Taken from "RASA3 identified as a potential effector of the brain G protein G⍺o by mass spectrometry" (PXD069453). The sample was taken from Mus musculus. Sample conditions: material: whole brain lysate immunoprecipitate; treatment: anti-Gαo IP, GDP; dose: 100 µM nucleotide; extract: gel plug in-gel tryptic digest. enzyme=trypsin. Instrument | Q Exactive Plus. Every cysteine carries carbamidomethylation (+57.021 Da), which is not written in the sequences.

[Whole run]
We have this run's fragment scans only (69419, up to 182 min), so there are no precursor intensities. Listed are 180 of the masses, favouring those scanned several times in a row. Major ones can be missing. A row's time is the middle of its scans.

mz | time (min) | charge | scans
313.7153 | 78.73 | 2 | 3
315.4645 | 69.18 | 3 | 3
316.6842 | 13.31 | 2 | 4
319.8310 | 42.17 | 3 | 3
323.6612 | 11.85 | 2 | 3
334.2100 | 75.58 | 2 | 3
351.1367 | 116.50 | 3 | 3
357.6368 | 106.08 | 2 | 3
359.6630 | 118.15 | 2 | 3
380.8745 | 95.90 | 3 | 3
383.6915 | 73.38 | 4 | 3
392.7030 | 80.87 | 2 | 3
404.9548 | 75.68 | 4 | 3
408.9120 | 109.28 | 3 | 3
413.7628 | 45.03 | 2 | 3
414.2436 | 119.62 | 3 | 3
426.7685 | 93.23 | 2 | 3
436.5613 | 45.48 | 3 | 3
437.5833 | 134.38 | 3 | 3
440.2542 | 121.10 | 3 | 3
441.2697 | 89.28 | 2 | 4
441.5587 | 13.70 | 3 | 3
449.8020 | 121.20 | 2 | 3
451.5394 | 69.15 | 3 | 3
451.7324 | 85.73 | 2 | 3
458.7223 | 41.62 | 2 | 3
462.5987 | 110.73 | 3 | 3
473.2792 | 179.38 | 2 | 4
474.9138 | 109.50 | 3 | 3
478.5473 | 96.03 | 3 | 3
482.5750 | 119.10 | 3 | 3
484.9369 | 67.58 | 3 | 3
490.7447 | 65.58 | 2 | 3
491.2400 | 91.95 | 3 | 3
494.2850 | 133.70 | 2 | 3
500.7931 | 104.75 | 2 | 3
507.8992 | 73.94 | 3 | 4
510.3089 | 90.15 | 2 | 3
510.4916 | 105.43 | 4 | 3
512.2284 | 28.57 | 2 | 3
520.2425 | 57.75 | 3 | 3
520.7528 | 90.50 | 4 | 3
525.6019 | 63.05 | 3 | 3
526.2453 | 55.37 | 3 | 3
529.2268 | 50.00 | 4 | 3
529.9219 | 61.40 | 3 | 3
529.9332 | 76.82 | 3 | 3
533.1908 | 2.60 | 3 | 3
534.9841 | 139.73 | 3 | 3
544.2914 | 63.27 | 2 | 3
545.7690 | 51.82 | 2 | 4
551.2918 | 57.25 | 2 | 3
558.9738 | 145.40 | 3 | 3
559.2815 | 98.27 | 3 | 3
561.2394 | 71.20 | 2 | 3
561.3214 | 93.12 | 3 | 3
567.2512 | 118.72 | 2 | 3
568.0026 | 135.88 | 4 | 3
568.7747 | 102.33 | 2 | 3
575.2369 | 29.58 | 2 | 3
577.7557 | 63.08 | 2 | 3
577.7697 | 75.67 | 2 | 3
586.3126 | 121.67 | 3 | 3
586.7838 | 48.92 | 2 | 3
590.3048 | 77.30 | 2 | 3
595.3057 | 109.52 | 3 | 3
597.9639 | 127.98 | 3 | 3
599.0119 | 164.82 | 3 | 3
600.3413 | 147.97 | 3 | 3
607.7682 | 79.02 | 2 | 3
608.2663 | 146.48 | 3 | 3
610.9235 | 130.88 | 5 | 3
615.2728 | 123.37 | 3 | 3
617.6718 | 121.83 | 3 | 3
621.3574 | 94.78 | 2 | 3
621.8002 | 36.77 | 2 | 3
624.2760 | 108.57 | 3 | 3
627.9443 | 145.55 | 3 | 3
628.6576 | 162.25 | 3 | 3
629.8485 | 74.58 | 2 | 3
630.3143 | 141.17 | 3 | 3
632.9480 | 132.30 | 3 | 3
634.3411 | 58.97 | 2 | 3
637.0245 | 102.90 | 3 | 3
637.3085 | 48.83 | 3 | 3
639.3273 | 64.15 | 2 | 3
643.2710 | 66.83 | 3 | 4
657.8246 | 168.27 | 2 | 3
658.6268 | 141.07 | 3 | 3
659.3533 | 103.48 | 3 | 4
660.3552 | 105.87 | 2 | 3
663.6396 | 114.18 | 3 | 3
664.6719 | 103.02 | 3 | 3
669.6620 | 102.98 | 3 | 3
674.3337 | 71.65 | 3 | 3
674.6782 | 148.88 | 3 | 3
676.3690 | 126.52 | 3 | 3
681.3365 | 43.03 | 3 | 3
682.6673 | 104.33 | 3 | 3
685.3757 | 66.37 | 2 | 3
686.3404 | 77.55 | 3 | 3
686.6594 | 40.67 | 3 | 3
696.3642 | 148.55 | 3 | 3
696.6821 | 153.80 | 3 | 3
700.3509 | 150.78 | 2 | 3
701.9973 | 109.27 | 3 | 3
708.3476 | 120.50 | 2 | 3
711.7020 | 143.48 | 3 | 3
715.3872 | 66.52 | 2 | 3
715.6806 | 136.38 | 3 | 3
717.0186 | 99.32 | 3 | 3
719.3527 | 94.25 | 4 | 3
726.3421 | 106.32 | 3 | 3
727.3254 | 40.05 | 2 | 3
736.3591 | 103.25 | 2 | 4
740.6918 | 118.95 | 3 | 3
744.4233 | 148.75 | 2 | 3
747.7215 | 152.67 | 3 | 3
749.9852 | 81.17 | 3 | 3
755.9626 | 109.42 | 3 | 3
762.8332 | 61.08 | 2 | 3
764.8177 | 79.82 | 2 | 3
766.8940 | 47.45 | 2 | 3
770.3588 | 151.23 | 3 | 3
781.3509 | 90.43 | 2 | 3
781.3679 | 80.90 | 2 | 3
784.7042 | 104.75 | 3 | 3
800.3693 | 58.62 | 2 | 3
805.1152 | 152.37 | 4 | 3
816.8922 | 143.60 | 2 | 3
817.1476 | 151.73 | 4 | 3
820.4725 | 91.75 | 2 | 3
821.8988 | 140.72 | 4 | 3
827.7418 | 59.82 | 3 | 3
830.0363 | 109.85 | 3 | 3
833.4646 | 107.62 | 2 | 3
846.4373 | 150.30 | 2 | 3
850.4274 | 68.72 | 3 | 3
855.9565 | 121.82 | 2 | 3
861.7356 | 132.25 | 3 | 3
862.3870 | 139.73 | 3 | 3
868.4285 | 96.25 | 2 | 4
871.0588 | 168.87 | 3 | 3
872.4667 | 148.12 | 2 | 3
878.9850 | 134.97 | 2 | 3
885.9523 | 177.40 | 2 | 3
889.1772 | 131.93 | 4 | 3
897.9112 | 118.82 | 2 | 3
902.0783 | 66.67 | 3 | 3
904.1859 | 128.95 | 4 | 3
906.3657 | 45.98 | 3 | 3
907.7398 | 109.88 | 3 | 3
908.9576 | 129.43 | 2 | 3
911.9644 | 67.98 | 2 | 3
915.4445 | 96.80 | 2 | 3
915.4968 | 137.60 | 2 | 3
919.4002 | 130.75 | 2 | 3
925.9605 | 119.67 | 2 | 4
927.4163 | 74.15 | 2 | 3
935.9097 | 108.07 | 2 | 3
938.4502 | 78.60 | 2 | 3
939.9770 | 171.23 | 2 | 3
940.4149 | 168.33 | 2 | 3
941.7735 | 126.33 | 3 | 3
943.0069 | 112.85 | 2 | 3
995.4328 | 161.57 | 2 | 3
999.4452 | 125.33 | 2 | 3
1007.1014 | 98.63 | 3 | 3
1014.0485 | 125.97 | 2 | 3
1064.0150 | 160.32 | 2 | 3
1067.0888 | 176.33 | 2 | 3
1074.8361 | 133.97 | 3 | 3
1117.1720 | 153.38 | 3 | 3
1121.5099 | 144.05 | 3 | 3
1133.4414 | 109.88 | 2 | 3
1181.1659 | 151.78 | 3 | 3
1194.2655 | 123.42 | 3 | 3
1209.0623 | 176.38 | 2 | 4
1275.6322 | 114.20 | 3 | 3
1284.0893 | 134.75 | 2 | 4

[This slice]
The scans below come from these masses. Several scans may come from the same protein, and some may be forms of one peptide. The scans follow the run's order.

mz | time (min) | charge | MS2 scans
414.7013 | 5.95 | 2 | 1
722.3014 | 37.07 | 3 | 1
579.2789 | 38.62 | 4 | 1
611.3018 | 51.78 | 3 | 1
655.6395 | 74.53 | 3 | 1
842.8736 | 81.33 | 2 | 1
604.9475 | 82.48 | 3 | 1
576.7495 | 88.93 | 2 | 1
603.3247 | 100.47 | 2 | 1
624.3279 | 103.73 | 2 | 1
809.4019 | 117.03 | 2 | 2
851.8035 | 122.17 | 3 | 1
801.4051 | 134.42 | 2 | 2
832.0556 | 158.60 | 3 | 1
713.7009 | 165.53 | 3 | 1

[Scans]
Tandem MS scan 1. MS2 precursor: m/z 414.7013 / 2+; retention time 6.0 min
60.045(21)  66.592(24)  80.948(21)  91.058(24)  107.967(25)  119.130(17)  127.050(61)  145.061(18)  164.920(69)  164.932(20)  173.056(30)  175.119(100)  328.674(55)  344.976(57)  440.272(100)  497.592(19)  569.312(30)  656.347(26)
Explained peaks:
immonium S: 60.045
a2: 145.061
b2: 173.056
y1: 175.119
y5++: 328.674
y3: 440.272
y4: 569.312
y5: 656.347
Suggested sequence: GDSEHKR (confident, 99%)
From: Myosin-9 (Myh9, Q8VDD5)

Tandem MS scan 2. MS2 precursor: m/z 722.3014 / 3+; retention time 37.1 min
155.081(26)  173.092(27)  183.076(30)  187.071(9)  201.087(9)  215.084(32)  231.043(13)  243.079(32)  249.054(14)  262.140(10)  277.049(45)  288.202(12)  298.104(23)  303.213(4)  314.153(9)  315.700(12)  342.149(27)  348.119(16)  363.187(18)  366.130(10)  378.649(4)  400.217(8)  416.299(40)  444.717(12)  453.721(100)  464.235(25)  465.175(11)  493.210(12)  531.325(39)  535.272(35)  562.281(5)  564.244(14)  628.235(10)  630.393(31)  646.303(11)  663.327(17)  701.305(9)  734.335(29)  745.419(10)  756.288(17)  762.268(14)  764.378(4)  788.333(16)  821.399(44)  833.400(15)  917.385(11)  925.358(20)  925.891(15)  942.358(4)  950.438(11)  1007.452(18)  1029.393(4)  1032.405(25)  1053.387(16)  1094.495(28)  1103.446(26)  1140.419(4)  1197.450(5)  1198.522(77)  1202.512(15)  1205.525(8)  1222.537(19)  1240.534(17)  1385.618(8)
Explained peaks:
a2: 173.092
b2-H2O: 183.076
b2: 201.087
y2: 262.140
b3-H2O: 298.104
y3: 363.187
y4: 464.235
int(PDDH): 465.175
y5: 535.272
int(PDDHY): 628.235
y6-NH3: 646.303
y6: 663.327
b7-H2O: 762.268
y7: 764.378
y8: 821.399
y9: 950.438
b9-H2O: 1053.387
y11: 1094.495
b10-H2O: 1140.419
b11-H2O: 1197.450
y12-NH3: 1205.525
y13: 1385.618
Suggested sequence: EADPDDHYQSGEGTQATTDK (confident, 99%)
From: Inositol 1,4,5-trisphosphate-gated calcium channel ITPR1 (Itpr1, P11881)

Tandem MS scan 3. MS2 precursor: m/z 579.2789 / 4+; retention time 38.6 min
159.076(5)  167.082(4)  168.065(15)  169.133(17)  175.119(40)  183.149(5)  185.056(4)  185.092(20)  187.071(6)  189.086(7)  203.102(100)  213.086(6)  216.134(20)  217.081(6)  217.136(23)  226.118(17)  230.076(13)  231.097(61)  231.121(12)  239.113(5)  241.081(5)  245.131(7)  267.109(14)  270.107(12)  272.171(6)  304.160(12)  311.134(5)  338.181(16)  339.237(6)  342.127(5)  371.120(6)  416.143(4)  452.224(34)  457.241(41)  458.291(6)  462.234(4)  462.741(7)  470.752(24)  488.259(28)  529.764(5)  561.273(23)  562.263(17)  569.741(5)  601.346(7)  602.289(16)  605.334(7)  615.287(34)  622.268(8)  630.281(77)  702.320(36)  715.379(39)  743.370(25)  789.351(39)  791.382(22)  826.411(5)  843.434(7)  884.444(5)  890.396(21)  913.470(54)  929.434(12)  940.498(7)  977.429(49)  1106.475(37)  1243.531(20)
Explained peaks:
int(GT): 159.076
y1: 175.119
int(EG): 187.071
int(TS): 189.086
a2: 203.102
b2-H2O: 213.086
int(SK): 216.134
int(ES): 217.081
b2: 231.097
int(HE-CO): 239.113
int(HE): 267.109
y2: 338.181
int(KPL): 339.237
b3-H2O: 342.127
y3: 452.224
y4: 615.287
y10++: 622.268
y5: 702.320
y6: 789.351
y13++: 791.382
y7: 890.396
y8: 977.429
y9: 1106.475
y10: 1243.531
Suggested sequence: TEEGTSKPLKHESTSSYNYR (confident, 99%)
From: Inositol 1,4,5-trisphosphate-gated calcium channel ITPR1 (Itpr1, P11881)

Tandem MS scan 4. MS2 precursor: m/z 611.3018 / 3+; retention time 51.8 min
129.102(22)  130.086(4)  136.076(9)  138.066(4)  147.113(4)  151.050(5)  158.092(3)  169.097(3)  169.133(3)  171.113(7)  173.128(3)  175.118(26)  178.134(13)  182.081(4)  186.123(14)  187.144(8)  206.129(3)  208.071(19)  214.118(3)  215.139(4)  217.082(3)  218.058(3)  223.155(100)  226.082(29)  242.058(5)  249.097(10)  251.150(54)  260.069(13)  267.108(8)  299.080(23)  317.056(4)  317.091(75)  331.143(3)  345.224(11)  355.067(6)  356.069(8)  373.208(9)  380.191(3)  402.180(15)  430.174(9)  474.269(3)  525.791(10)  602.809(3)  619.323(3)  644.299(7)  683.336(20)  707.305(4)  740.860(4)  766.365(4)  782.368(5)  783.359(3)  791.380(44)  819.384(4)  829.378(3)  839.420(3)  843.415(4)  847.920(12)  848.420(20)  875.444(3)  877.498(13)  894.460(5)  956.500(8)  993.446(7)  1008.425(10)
Explained peaks:
immonium Y: 136.076
y1-NH3: 158.092
int(VA): 171.113
y1: 175.118
int(IT-CO): 187.144
int(IT): 215.139
int(TD): 217.082
a2: 223.155
b2: 251.150
y3: 345.224
y4: 474.269
y8++: 525.791
y11++: 683.336
y12++: 740.860
y6: 766.365
y13-H2O++: 782.368
y13++: 791.380
b14++: 829.378
y14-NH3++: 839.420
y14++: 847.920
y14++ isotope: 848.420
y7: 894.460
Suggested sequence: HITDEADRKYEEVAR (confident, 99%)
From: Tropomyosin alpha-4 chain (Tpm4, Q6IRU2)

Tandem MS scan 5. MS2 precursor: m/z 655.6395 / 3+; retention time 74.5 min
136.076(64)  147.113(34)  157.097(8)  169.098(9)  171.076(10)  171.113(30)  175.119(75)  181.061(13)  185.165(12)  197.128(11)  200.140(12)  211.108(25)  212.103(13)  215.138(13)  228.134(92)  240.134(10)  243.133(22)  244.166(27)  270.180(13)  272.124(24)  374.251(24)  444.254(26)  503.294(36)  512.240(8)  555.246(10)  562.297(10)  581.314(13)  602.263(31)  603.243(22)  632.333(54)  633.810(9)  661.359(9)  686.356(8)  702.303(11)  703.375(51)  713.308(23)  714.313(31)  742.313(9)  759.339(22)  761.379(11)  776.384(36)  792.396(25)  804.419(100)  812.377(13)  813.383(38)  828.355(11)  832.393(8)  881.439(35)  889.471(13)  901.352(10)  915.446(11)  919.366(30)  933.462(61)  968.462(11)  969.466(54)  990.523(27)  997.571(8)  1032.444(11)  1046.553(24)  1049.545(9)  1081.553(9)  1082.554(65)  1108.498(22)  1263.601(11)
Explained peaks:
b1: 171.113
y1: 175.119
int(DGV): 272.124
y3: 374.251
y4: 503.294
y14+++: 512.240
b5: 603.243
y5: 632.333
b6: 702.303
y6: 703.375
b7-NH3: 742.313
b7: 759.339
y7: 804.419
y15++: 832.393
b8-H2O: 901.352
y8-H2O: 915.446
b8: 919.366
y8: 933.462
b9: 1032.444
y9: 1046.553
y11: 1263.601
Suggested sequence: [+42.0106]-KMEDGVGCLETAEEAKR (fairly confident, 90%)
From: Myosin-9 (Myh9, Q8VDD5)

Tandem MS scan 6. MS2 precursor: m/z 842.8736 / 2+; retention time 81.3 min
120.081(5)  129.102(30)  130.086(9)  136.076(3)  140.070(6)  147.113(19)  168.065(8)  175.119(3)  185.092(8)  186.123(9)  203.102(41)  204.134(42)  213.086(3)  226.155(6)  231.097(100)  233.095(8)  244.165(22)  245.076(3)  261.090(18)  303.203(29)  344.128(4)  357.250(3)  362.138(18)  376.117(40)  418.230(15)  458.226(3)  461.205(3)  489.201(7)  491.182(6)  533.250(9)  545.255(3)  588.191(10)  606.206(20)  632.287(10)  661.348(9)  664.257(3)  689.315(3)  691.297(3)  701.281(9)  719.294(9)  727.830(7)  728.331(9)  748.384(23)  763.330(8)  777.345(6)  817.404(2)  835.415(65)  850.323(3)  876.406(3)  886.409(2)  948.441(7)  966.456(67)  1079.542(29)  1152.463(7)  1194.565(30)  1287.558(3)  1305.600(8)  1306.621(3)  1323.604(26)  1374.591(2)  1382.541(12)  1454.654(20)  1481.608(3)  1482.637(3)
Explained peaks:
y1-H2O: 129.102
y1-NH3: 130.086
y1: 147.113
y2-H2O: 186.123
a2: 203.102
y2: 204.134
b2-H2O: 213.086
b2: 231.097
int(EM-CO): 233.095
int(ED): 245.076
int(EM): 261.090
y3: 303.203
b3-H2O: 344.128
b3: 362.138
int(MED): 376.117
y4: 418.230
int(KDDV): 458.226
int(MEDL): 489.201
b4: 491.182
y5: 533.250
b5-H2O: 588.191
b5: 606.206
y6: 661.348
a6: 691.297
b6-H2O: 701.281
b6: 719.294
y13++: 727.830
y13++ isotope: 728.331
y7: 748.384
y8-H2O: 817.404
y8: 835.415
b7: 850.323
y9-H2O: 948.441
y9: 966.456
y10: 1079.542
y11: 1194.565
y12-H2O: 1305.600
y12: 1323.604
b12: 1382.541
y13: 1454.654
b13: 1481.608
Suggested sequence: TEMEDLMSSKDDVGK (confident, 99%)
From: Myosin-9 (Myh9, Q8VDD5)

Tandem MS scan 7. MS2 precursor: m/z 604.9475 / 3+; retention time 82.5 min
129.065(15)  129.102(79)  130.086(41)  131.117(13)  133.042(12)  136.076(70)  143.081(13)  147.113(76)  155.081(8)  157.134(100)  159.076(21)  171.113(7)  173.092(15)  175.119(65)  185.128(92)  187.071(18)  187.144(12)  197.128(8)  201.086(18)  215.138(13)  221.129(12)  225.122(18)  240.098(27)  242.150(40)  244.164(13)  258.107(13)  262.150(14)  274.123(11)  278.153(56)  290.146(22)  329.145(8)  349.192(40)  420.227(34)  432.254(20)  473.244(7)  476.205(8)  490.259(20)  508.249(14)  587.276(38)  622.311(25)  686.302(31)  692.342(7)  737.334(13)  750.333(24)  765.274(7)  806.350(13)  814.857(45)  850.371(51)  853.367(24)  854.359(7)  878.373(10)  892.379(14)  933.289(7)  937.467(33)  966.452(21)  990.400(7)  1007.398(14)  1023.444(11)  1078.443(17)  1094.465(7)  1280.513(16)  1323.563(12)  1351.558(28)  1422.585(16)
Explained peaks:
y1-H2O: 129.102
y1-NH3: 130.086
immonium Y: 136.076
int(AA): 143.081
y1: 147.113
a2: 157.134
int(AE-CO): 173.092
b2: 185.128
int(AE): 201.086
int(EQ-H2O): 240.098
int(EQ): 258.107
int(MAA): 274.123
y2: 278.153
int(AEQ): 329.145
y3: 349.192
y4: 420.227
y6: 622.311
y12++: 686.302
y7: 737.334
y13++: 750.333
y14-NH3++: 806.350
y14++: 814.857
y15++: 850.371
Suggested sequence: LAEQAERYDDMAAAMK (confident, 99%)
From: 14-3-3 protein gamma (Ywhag, P61982) (or a close relative)

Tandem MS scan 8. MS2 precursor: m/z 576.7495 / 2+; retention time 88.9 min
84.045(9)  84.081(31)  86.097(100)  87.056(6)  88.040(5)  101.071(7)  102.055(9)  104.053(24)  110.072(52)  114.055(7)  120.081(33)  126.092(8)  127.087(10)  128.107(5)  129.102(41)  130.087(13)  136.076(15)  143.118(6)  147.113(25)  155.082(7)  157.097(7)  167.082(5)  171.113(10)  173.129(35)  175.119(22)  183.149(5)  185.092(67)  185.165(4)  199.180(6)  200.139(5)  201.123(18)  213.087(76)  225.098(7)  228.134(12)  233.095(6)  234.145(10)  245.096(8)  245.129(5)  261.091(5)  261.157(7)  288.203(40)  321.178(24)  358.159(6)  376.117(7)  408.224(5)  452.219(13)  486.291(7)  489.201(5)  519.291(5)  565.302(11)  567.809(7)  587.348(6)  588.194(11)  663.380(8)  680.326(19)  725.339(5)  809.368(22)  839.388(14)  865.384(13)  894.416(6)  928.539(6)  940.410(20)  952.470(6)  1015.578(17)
Explained peaks:
immonium E-H2O: 84.045
immonium K-NH3: 84.081
immonium L/I: 86.097
immonium D: 88.040
immonium E: 102.055
immonium M: 104.053
y1-H2O: 129.102
y1-NH3: 130.087
y1: 147.113
a2: 185.092
b2: 213.087
int(EM-CO): 233.095
y2: 234.145
int(EM): 261.091
y3: 321.178
int(EDL): 358.159
int(MED): 376.117
y4: 452.219
int(MEDL): 489.201
y5: 565.302
b5: 588.194
y6: 680.326
y7: 809.368
y8: 940.410
Suggested sequence: T[-18.0106]EMEDLMSSK (tentative, 60%); TE[-18.0106]MEDLMSSK (doubtful, 30%)
Positional isomers that this scan does not fully resolve.
From: Myosin-9 (Myh9, Q8VDD5)

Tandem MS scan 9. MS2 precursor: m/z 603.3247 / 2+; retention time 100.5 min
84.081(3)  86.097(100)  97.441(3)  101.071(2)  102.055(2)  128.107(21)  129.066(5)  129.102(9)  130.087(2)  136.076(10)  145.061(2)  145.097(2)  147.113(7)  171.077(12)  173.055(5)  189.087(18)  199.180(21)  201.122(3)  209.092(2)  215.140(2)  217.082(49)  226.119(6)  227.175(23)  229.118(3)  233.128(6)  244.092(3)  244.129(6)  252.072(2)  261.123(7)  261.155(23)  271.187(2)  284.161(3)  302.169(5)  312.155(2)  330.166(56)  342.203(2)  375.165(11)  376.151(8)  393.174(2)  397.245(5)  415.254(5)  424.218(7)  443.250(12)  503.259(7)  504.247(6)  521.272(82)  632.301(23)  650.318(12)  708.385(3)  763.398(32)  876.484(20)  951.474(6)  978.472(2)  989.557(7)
Explained peaks:
immonium K-NH3: 84.081
immonium L/I: 86.097
immonium E: 102.055
y1-H2O: 129.102
y1-NH3: 130.087
immonium Y: 136.076
y1: 147.113
a2: 189.087
int(LL-CO): 199.180
int(DL-CO): 201.122
b2: 217.082
int(LL): 227.175
int(DL): 229.118
int(PY-CO): 233.128
y2-NH3: 244.129
int(PY): 261.123
y2: 261.155
a3: 302.169
b3-H2O: 312.155
b3: 330.166
int(DLL): 342.203
int(PYN): 375.165
a4: 415.254
y3: 424.218
b4: 443.250
y4-H2O: 503.259
y4-NH3: 504.247
y4: 521.272
y5-H2O: 632.301
y5: 650.318
y6: 763.398
y7: 876.484
Suggested sequence: TDLLLEPYNK (confident, 99%)
From: Myosin-9 (Myh9, Q8VDD5)

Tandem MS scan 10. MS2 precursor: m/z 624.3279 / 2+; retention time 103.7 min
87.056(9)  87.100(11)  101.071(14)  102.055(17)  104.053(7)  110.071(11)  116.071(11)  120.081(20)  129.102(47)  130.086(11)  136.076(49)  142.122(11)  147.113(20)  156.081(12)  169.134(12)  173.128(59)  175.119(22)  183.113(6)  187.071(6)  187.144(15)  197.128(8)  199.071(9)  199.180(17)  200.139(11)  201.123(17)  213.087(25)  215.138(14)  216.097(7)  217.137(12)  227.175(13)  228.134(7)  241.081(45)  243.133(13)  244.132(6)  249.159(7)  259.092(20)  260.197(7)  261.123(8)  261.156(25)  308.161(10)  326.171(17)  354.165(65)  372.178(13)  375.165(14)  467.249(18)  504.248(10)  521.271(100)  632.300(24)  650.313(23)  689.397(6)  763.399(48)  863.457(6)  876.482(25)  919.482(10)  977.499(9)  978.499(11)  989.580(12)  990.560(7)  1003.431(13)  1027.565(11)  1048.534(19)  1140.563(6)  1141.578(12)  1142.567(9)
Relative to scan 9, this peptide measures about 42.01 Da heavier. The peaks in common include scan 9's y1, y2, y4, y5, y6 and y7. Moved by the same mass: scan 9's b2 to 259.092, b3 to 372.178.
Explained peaks:
immonium N: 87.056
immonium E: 102.055
a1: 116.071
y1-H2O: 129.102
y1-NH3: 130.086
immonium Y: 136.076
y1: 147.113
int(LL-CO): 199.180
int(LE-CO): 215.138
int(LL): 227.175
b2-H2O: 241.081
int(LE): 243.133
y2-NH3: 244.132
b2: 259.092
int(PY): 261.123
y2: 261.156
b3-H2O: 354.165
b3: 372.178
int(PYN): 375.165
b4-H2O: 467.249
y4-NH3: 504.248
y4: 521.271
y5-H2O: 632.300
y5: 650.313
y6: 763.399
y7: 876.482
Suggested sequence: [+42.0106]-TDLLLEPYNK (leaning, 75%)
From: Myosin-9 (Myh9, Q8VDD5), if the peptide is right

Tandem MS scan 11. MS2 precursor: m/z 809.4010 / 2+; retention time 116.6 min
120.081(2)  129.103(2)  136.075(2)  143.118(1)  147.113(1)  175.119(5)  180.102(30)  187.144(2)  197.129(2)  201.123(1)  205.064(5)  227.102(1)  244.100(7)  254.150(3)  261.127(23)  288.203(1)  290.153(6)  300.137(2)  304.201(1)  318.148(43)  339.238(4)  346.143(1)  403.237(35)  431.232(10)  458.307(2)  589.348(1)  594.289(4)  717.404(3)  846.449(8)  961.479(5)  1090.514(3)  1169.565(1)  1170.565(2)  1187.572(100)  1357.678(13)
Explained peaks:
y1: 175.119
b2-CH4SO: 197.129
int(M[+15.9949]G): 205.064
int(PE): 227.102
b3-CH4SO: 254.150
b2: 261.127
y2: 288.203
a3: 290.153
b3-H2O: 300.137
b3: 318.148
a4: 403.237
b4: 431.232
y4: 458.307
y5: 589.348
y10++: 594.289
y6: 717.404
y7: 846.449
y8: 961.479
y9: 1090.514
y10-H2O: 1169.565
y10-H2O isotope: 1170.565
y10: 1187.572
y12: 1357.678
Suggested sequence: IM[+15.9949]GIPEDEQMGLLR (confident, 99%)
From: Myosin-9 (Myh9, Q8VDD5)

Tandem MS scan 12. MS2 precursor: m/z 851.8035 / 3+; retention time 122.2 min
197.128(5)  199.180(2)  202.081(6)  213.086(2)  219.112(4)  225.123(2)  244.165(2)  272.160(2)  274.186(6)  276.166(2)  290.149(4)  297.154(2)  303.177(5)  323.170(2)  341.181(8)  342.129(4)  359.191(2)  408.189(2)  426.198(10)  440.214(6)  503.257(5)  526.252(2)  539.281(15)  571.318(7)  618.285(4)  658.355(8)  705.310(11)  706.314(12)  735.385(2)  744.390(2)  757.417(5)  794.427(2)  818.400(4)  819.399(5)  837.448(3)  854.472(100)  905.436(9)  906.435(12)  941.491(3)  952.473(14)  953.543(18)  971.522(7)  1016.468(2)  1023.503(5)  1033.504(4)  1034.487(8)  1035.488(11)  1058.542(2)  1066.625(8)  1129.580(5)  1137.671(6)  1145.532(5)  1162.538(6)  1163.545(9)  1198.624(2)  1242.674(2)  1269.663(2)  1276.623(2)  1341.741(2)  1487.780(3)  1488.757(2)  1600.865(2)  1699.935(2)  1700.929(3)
Explained peaks:
int(VP): 197.128
int(AF): 219.112
a3: 244.165
b3: 272.160
y2: 274.186
int(AFA): 290.149
b4-H2O: 341.181
b4: 359.191
y5: 571.318
y6: 658.355
b14-H2O++: 735.385
b14++: 744.390
y7: 757.417
y8-NH3: 837.448
y8: 854.472
b9: 941.491
y9: 953.543
y10: 1066.625
y11: 1137.671
b11: 1198.624
b12: 1269.663
b14: 1487.780
b15: 1600.865
b16: 1699.935
b16 isotope: 1700.929
Suggested sequence: IGTSPLKEDKEAFAIVPVSPAEVR (confident, 99%)
From: Inositol 1,4,5-trisphosphate-gated calcium channel ITPR1 (Itpr1, P11881)

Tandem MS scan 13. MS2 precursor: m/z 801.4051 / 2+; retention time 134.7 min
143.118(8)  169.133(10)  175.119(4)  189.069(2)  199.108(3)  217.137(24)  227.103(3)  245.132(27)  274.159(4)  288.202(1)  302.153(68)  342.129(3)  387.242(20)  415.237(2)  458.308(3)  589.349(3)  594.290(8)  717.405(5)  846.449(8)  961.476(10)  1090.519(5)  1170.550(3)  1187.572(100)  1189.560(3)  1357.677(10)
Relative to scan 11, the neutral mass is about 15.99 Da lighter. The peaks in common include that scan's y5, y6, y7, y8, y9, y10, y10++ and y12. Shifted by that mass: that scan's b2 to 245.132, b3 to 302.153, b4 to 415.237.
Explained peaks:
y1: 175.119
int(MG): 189.069
int(PE-CO): 199.108
a2: 217.137
int(PE): 227.103
b2: 245.132
a3: 274.159
y2: 288.202
b3: 302.153
int(PED): 342.129
a4: 387.242
b4: 415.237
y4: 458.308
y5: 589.349
y10++: 594.290
y6: 717.405
y7: 846.449
y8: 961.476
y9: 1090.519
y10-NH3: 1170.550
y10: 1187.572
y12: 1357.677
Suggested sequence: IMGIPEDEQMGLLR (confident, 99%)
From: Myosin-9 (Myh9, Q8VDD5)

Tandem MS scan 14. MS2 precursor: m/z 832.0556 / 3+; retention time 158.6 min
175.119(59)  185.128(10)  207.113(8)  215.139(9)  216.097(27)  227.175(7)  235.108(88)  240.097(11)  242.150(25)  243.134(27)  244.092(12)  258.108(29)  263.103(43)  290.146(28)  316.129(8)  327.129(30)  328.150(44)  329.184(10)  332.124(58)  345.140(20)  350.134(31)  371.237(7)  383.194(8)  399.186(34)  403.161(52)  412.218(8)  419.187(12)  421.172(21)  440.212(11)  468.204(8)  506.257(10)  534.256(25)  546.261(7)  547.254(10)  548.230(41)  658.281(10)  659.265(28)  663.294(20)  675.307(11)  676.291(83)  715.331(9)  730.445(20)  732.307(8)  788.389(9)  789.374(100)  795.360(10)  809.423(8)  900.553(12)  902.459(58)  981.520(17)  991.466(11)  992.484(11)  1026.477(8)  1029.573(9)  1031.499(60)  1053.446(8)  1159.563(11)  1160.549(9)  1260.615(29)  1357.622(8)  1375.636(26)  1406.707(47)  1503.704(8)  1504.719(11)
Explained peaks:
y1: 175.119
int(AL): 185.128
int(LE-CO): 215.139
int(SQ): 216.097
int(LL): 227.175
a2: 235.108
int(QE-H2O): 240.097
int(QL): 242.150
int(LE): 243.134
int(QD): 244.092
int(QE): 258.108
b2: 263.103
y2: 290.146
int(ESQ-H2O): 327.129
int(SQL): 329.184
b3-H2O: 332.124
int(ESQ): 345.140
b3: 350.134
b4-H2O: 403.161
y3: 419.187
b4: 421.172
a5: 506.257
b5: 534.256
y4: 548.230
y5-H2O: 658.281
y5-NH3: 659.265
b6: 663.294
y5: 676.291
y6: 789.374
y7: 902.459
b9: 991.466
y8: 1031.499
y9: 1159.563
y10: 1260.615
y11-H2O: 1357.622
y11: 1375.636
y12: 1503.704
y12 isotope: 1504.719
Suggested sequence: DFSALESQLQDTQELLQEEN[+0.9840]R (confident, 99%)
From: Myosin-9 (Myh9, Q8VDD5)

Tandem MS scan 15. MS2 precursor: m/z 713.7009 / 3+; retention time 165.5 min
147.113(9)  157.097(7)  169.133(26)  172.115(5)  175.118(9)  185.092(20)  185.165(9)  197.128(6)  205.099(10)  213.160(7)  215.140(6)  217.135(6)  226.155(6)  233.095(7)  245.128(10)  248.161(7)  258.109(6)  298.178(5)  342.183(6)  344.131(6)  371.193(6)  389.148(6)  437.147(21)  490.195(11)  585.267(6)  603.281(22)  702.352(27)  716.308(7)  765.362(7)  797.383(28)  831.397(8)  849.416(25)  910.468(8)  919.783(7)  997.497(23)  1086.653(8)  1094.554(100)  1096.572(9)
Explained peaks:
y1: 147.113
int(PS-CO): 157.097
int(PV-CO): 169.133
int(PS): 185.092
int(IV-CO): 185.165
int(PV): 197.128
a2: 205.099
int(IV): 213.160
int(LT): 215.140
int(FP-CO): 217.135
b2: 233.095
int(FP): 245.128
y2: 248.161
int(EQ): 258.109
int(PSI): 298.178
b3-H2O: 344.131
int(EQI): 371.193
int(MEQ): 389.148
int(CEF): 437.147
b4: 490.195
b5-H2O: 585.267
b5: 603.281
b6: 702.352
y6: 797.383
b7-H2O: 831.397
b7: 849.416
y7: 910.468
y8: 997.497
y9: 1094.554
Suggested sequence: TMEQIVFPVPSICEFLTK (confident, 99%)
From: Inositol 1,4,5-trisphosphate-gated calcium channel ITPR1 (Itpr1, P11881)

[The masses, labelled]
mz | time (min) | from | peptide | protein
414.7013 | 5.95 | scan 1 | GDSEHKR | Myh9
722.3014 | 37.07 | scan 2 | EADPDDHYQSGEGTQATTDK | Itpr1
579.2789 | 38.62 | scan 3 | TEEGTSKPLKHESTSSYNYR | Itpr1
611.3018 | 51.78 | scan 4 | HITDEADRKYEEVAR | Tpm4
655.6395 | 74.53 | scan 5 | [+42.0106]-KMEDGVGCLETAEEAKR | Myh9
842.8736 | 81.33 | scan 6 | TEMEDLMSSKDDVGK | Myh9
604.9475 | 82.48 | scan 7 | LAEQAERYDDMAAAMK | Ywhag (or a close relative)
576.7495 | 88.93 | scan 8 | T[-18.0106]EMEDLMSSK (site uncertain) | Myh9
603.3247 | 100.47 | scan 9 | TDLLLEPYNK | Myh9
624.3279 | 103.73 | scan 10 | [+42.0106]-TDLLLEPYNK (uncertain) | Myh9, if the peptide is right
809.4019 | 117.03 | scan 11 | IM[+15.9949]GIPEDEQMGLLR | Myh9
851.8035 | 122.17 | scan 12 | IGTSPLKEDKEAFAIVPVSPAEVR | Itpr1
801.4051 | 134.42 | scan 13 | IMGIPEDEQMGLLR | Myh9
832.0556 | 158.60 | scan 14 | DFSALESQLQDTQELLQEEN[+0.9840]R | Myh9
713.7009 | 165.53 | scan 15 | TMEQIVFPVPSICEFLTK | Itpr1

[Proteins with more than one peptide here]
- Scans 1, 5, 6, 8, 9, 11, 13 and 14: 7 peptides of Myosin-9 (Myh9, Q8VDD5). These scans cover residues 290-299, 328-341, 1241-1247, 1302-1322, 1372-1388 and 1504-1518 of its 1960 residues. Scan 10 may belong here too.
- Scans 2, 3, 12 and 15: 4 peptides of Inositol 1,4,5-trisphosphate-gated calcium channel ITPR1 (Itpr1, P11881). These scans cover residues 418-441, 1155-1174, 1932-1951 and 2203-2220 of its 2749 residues.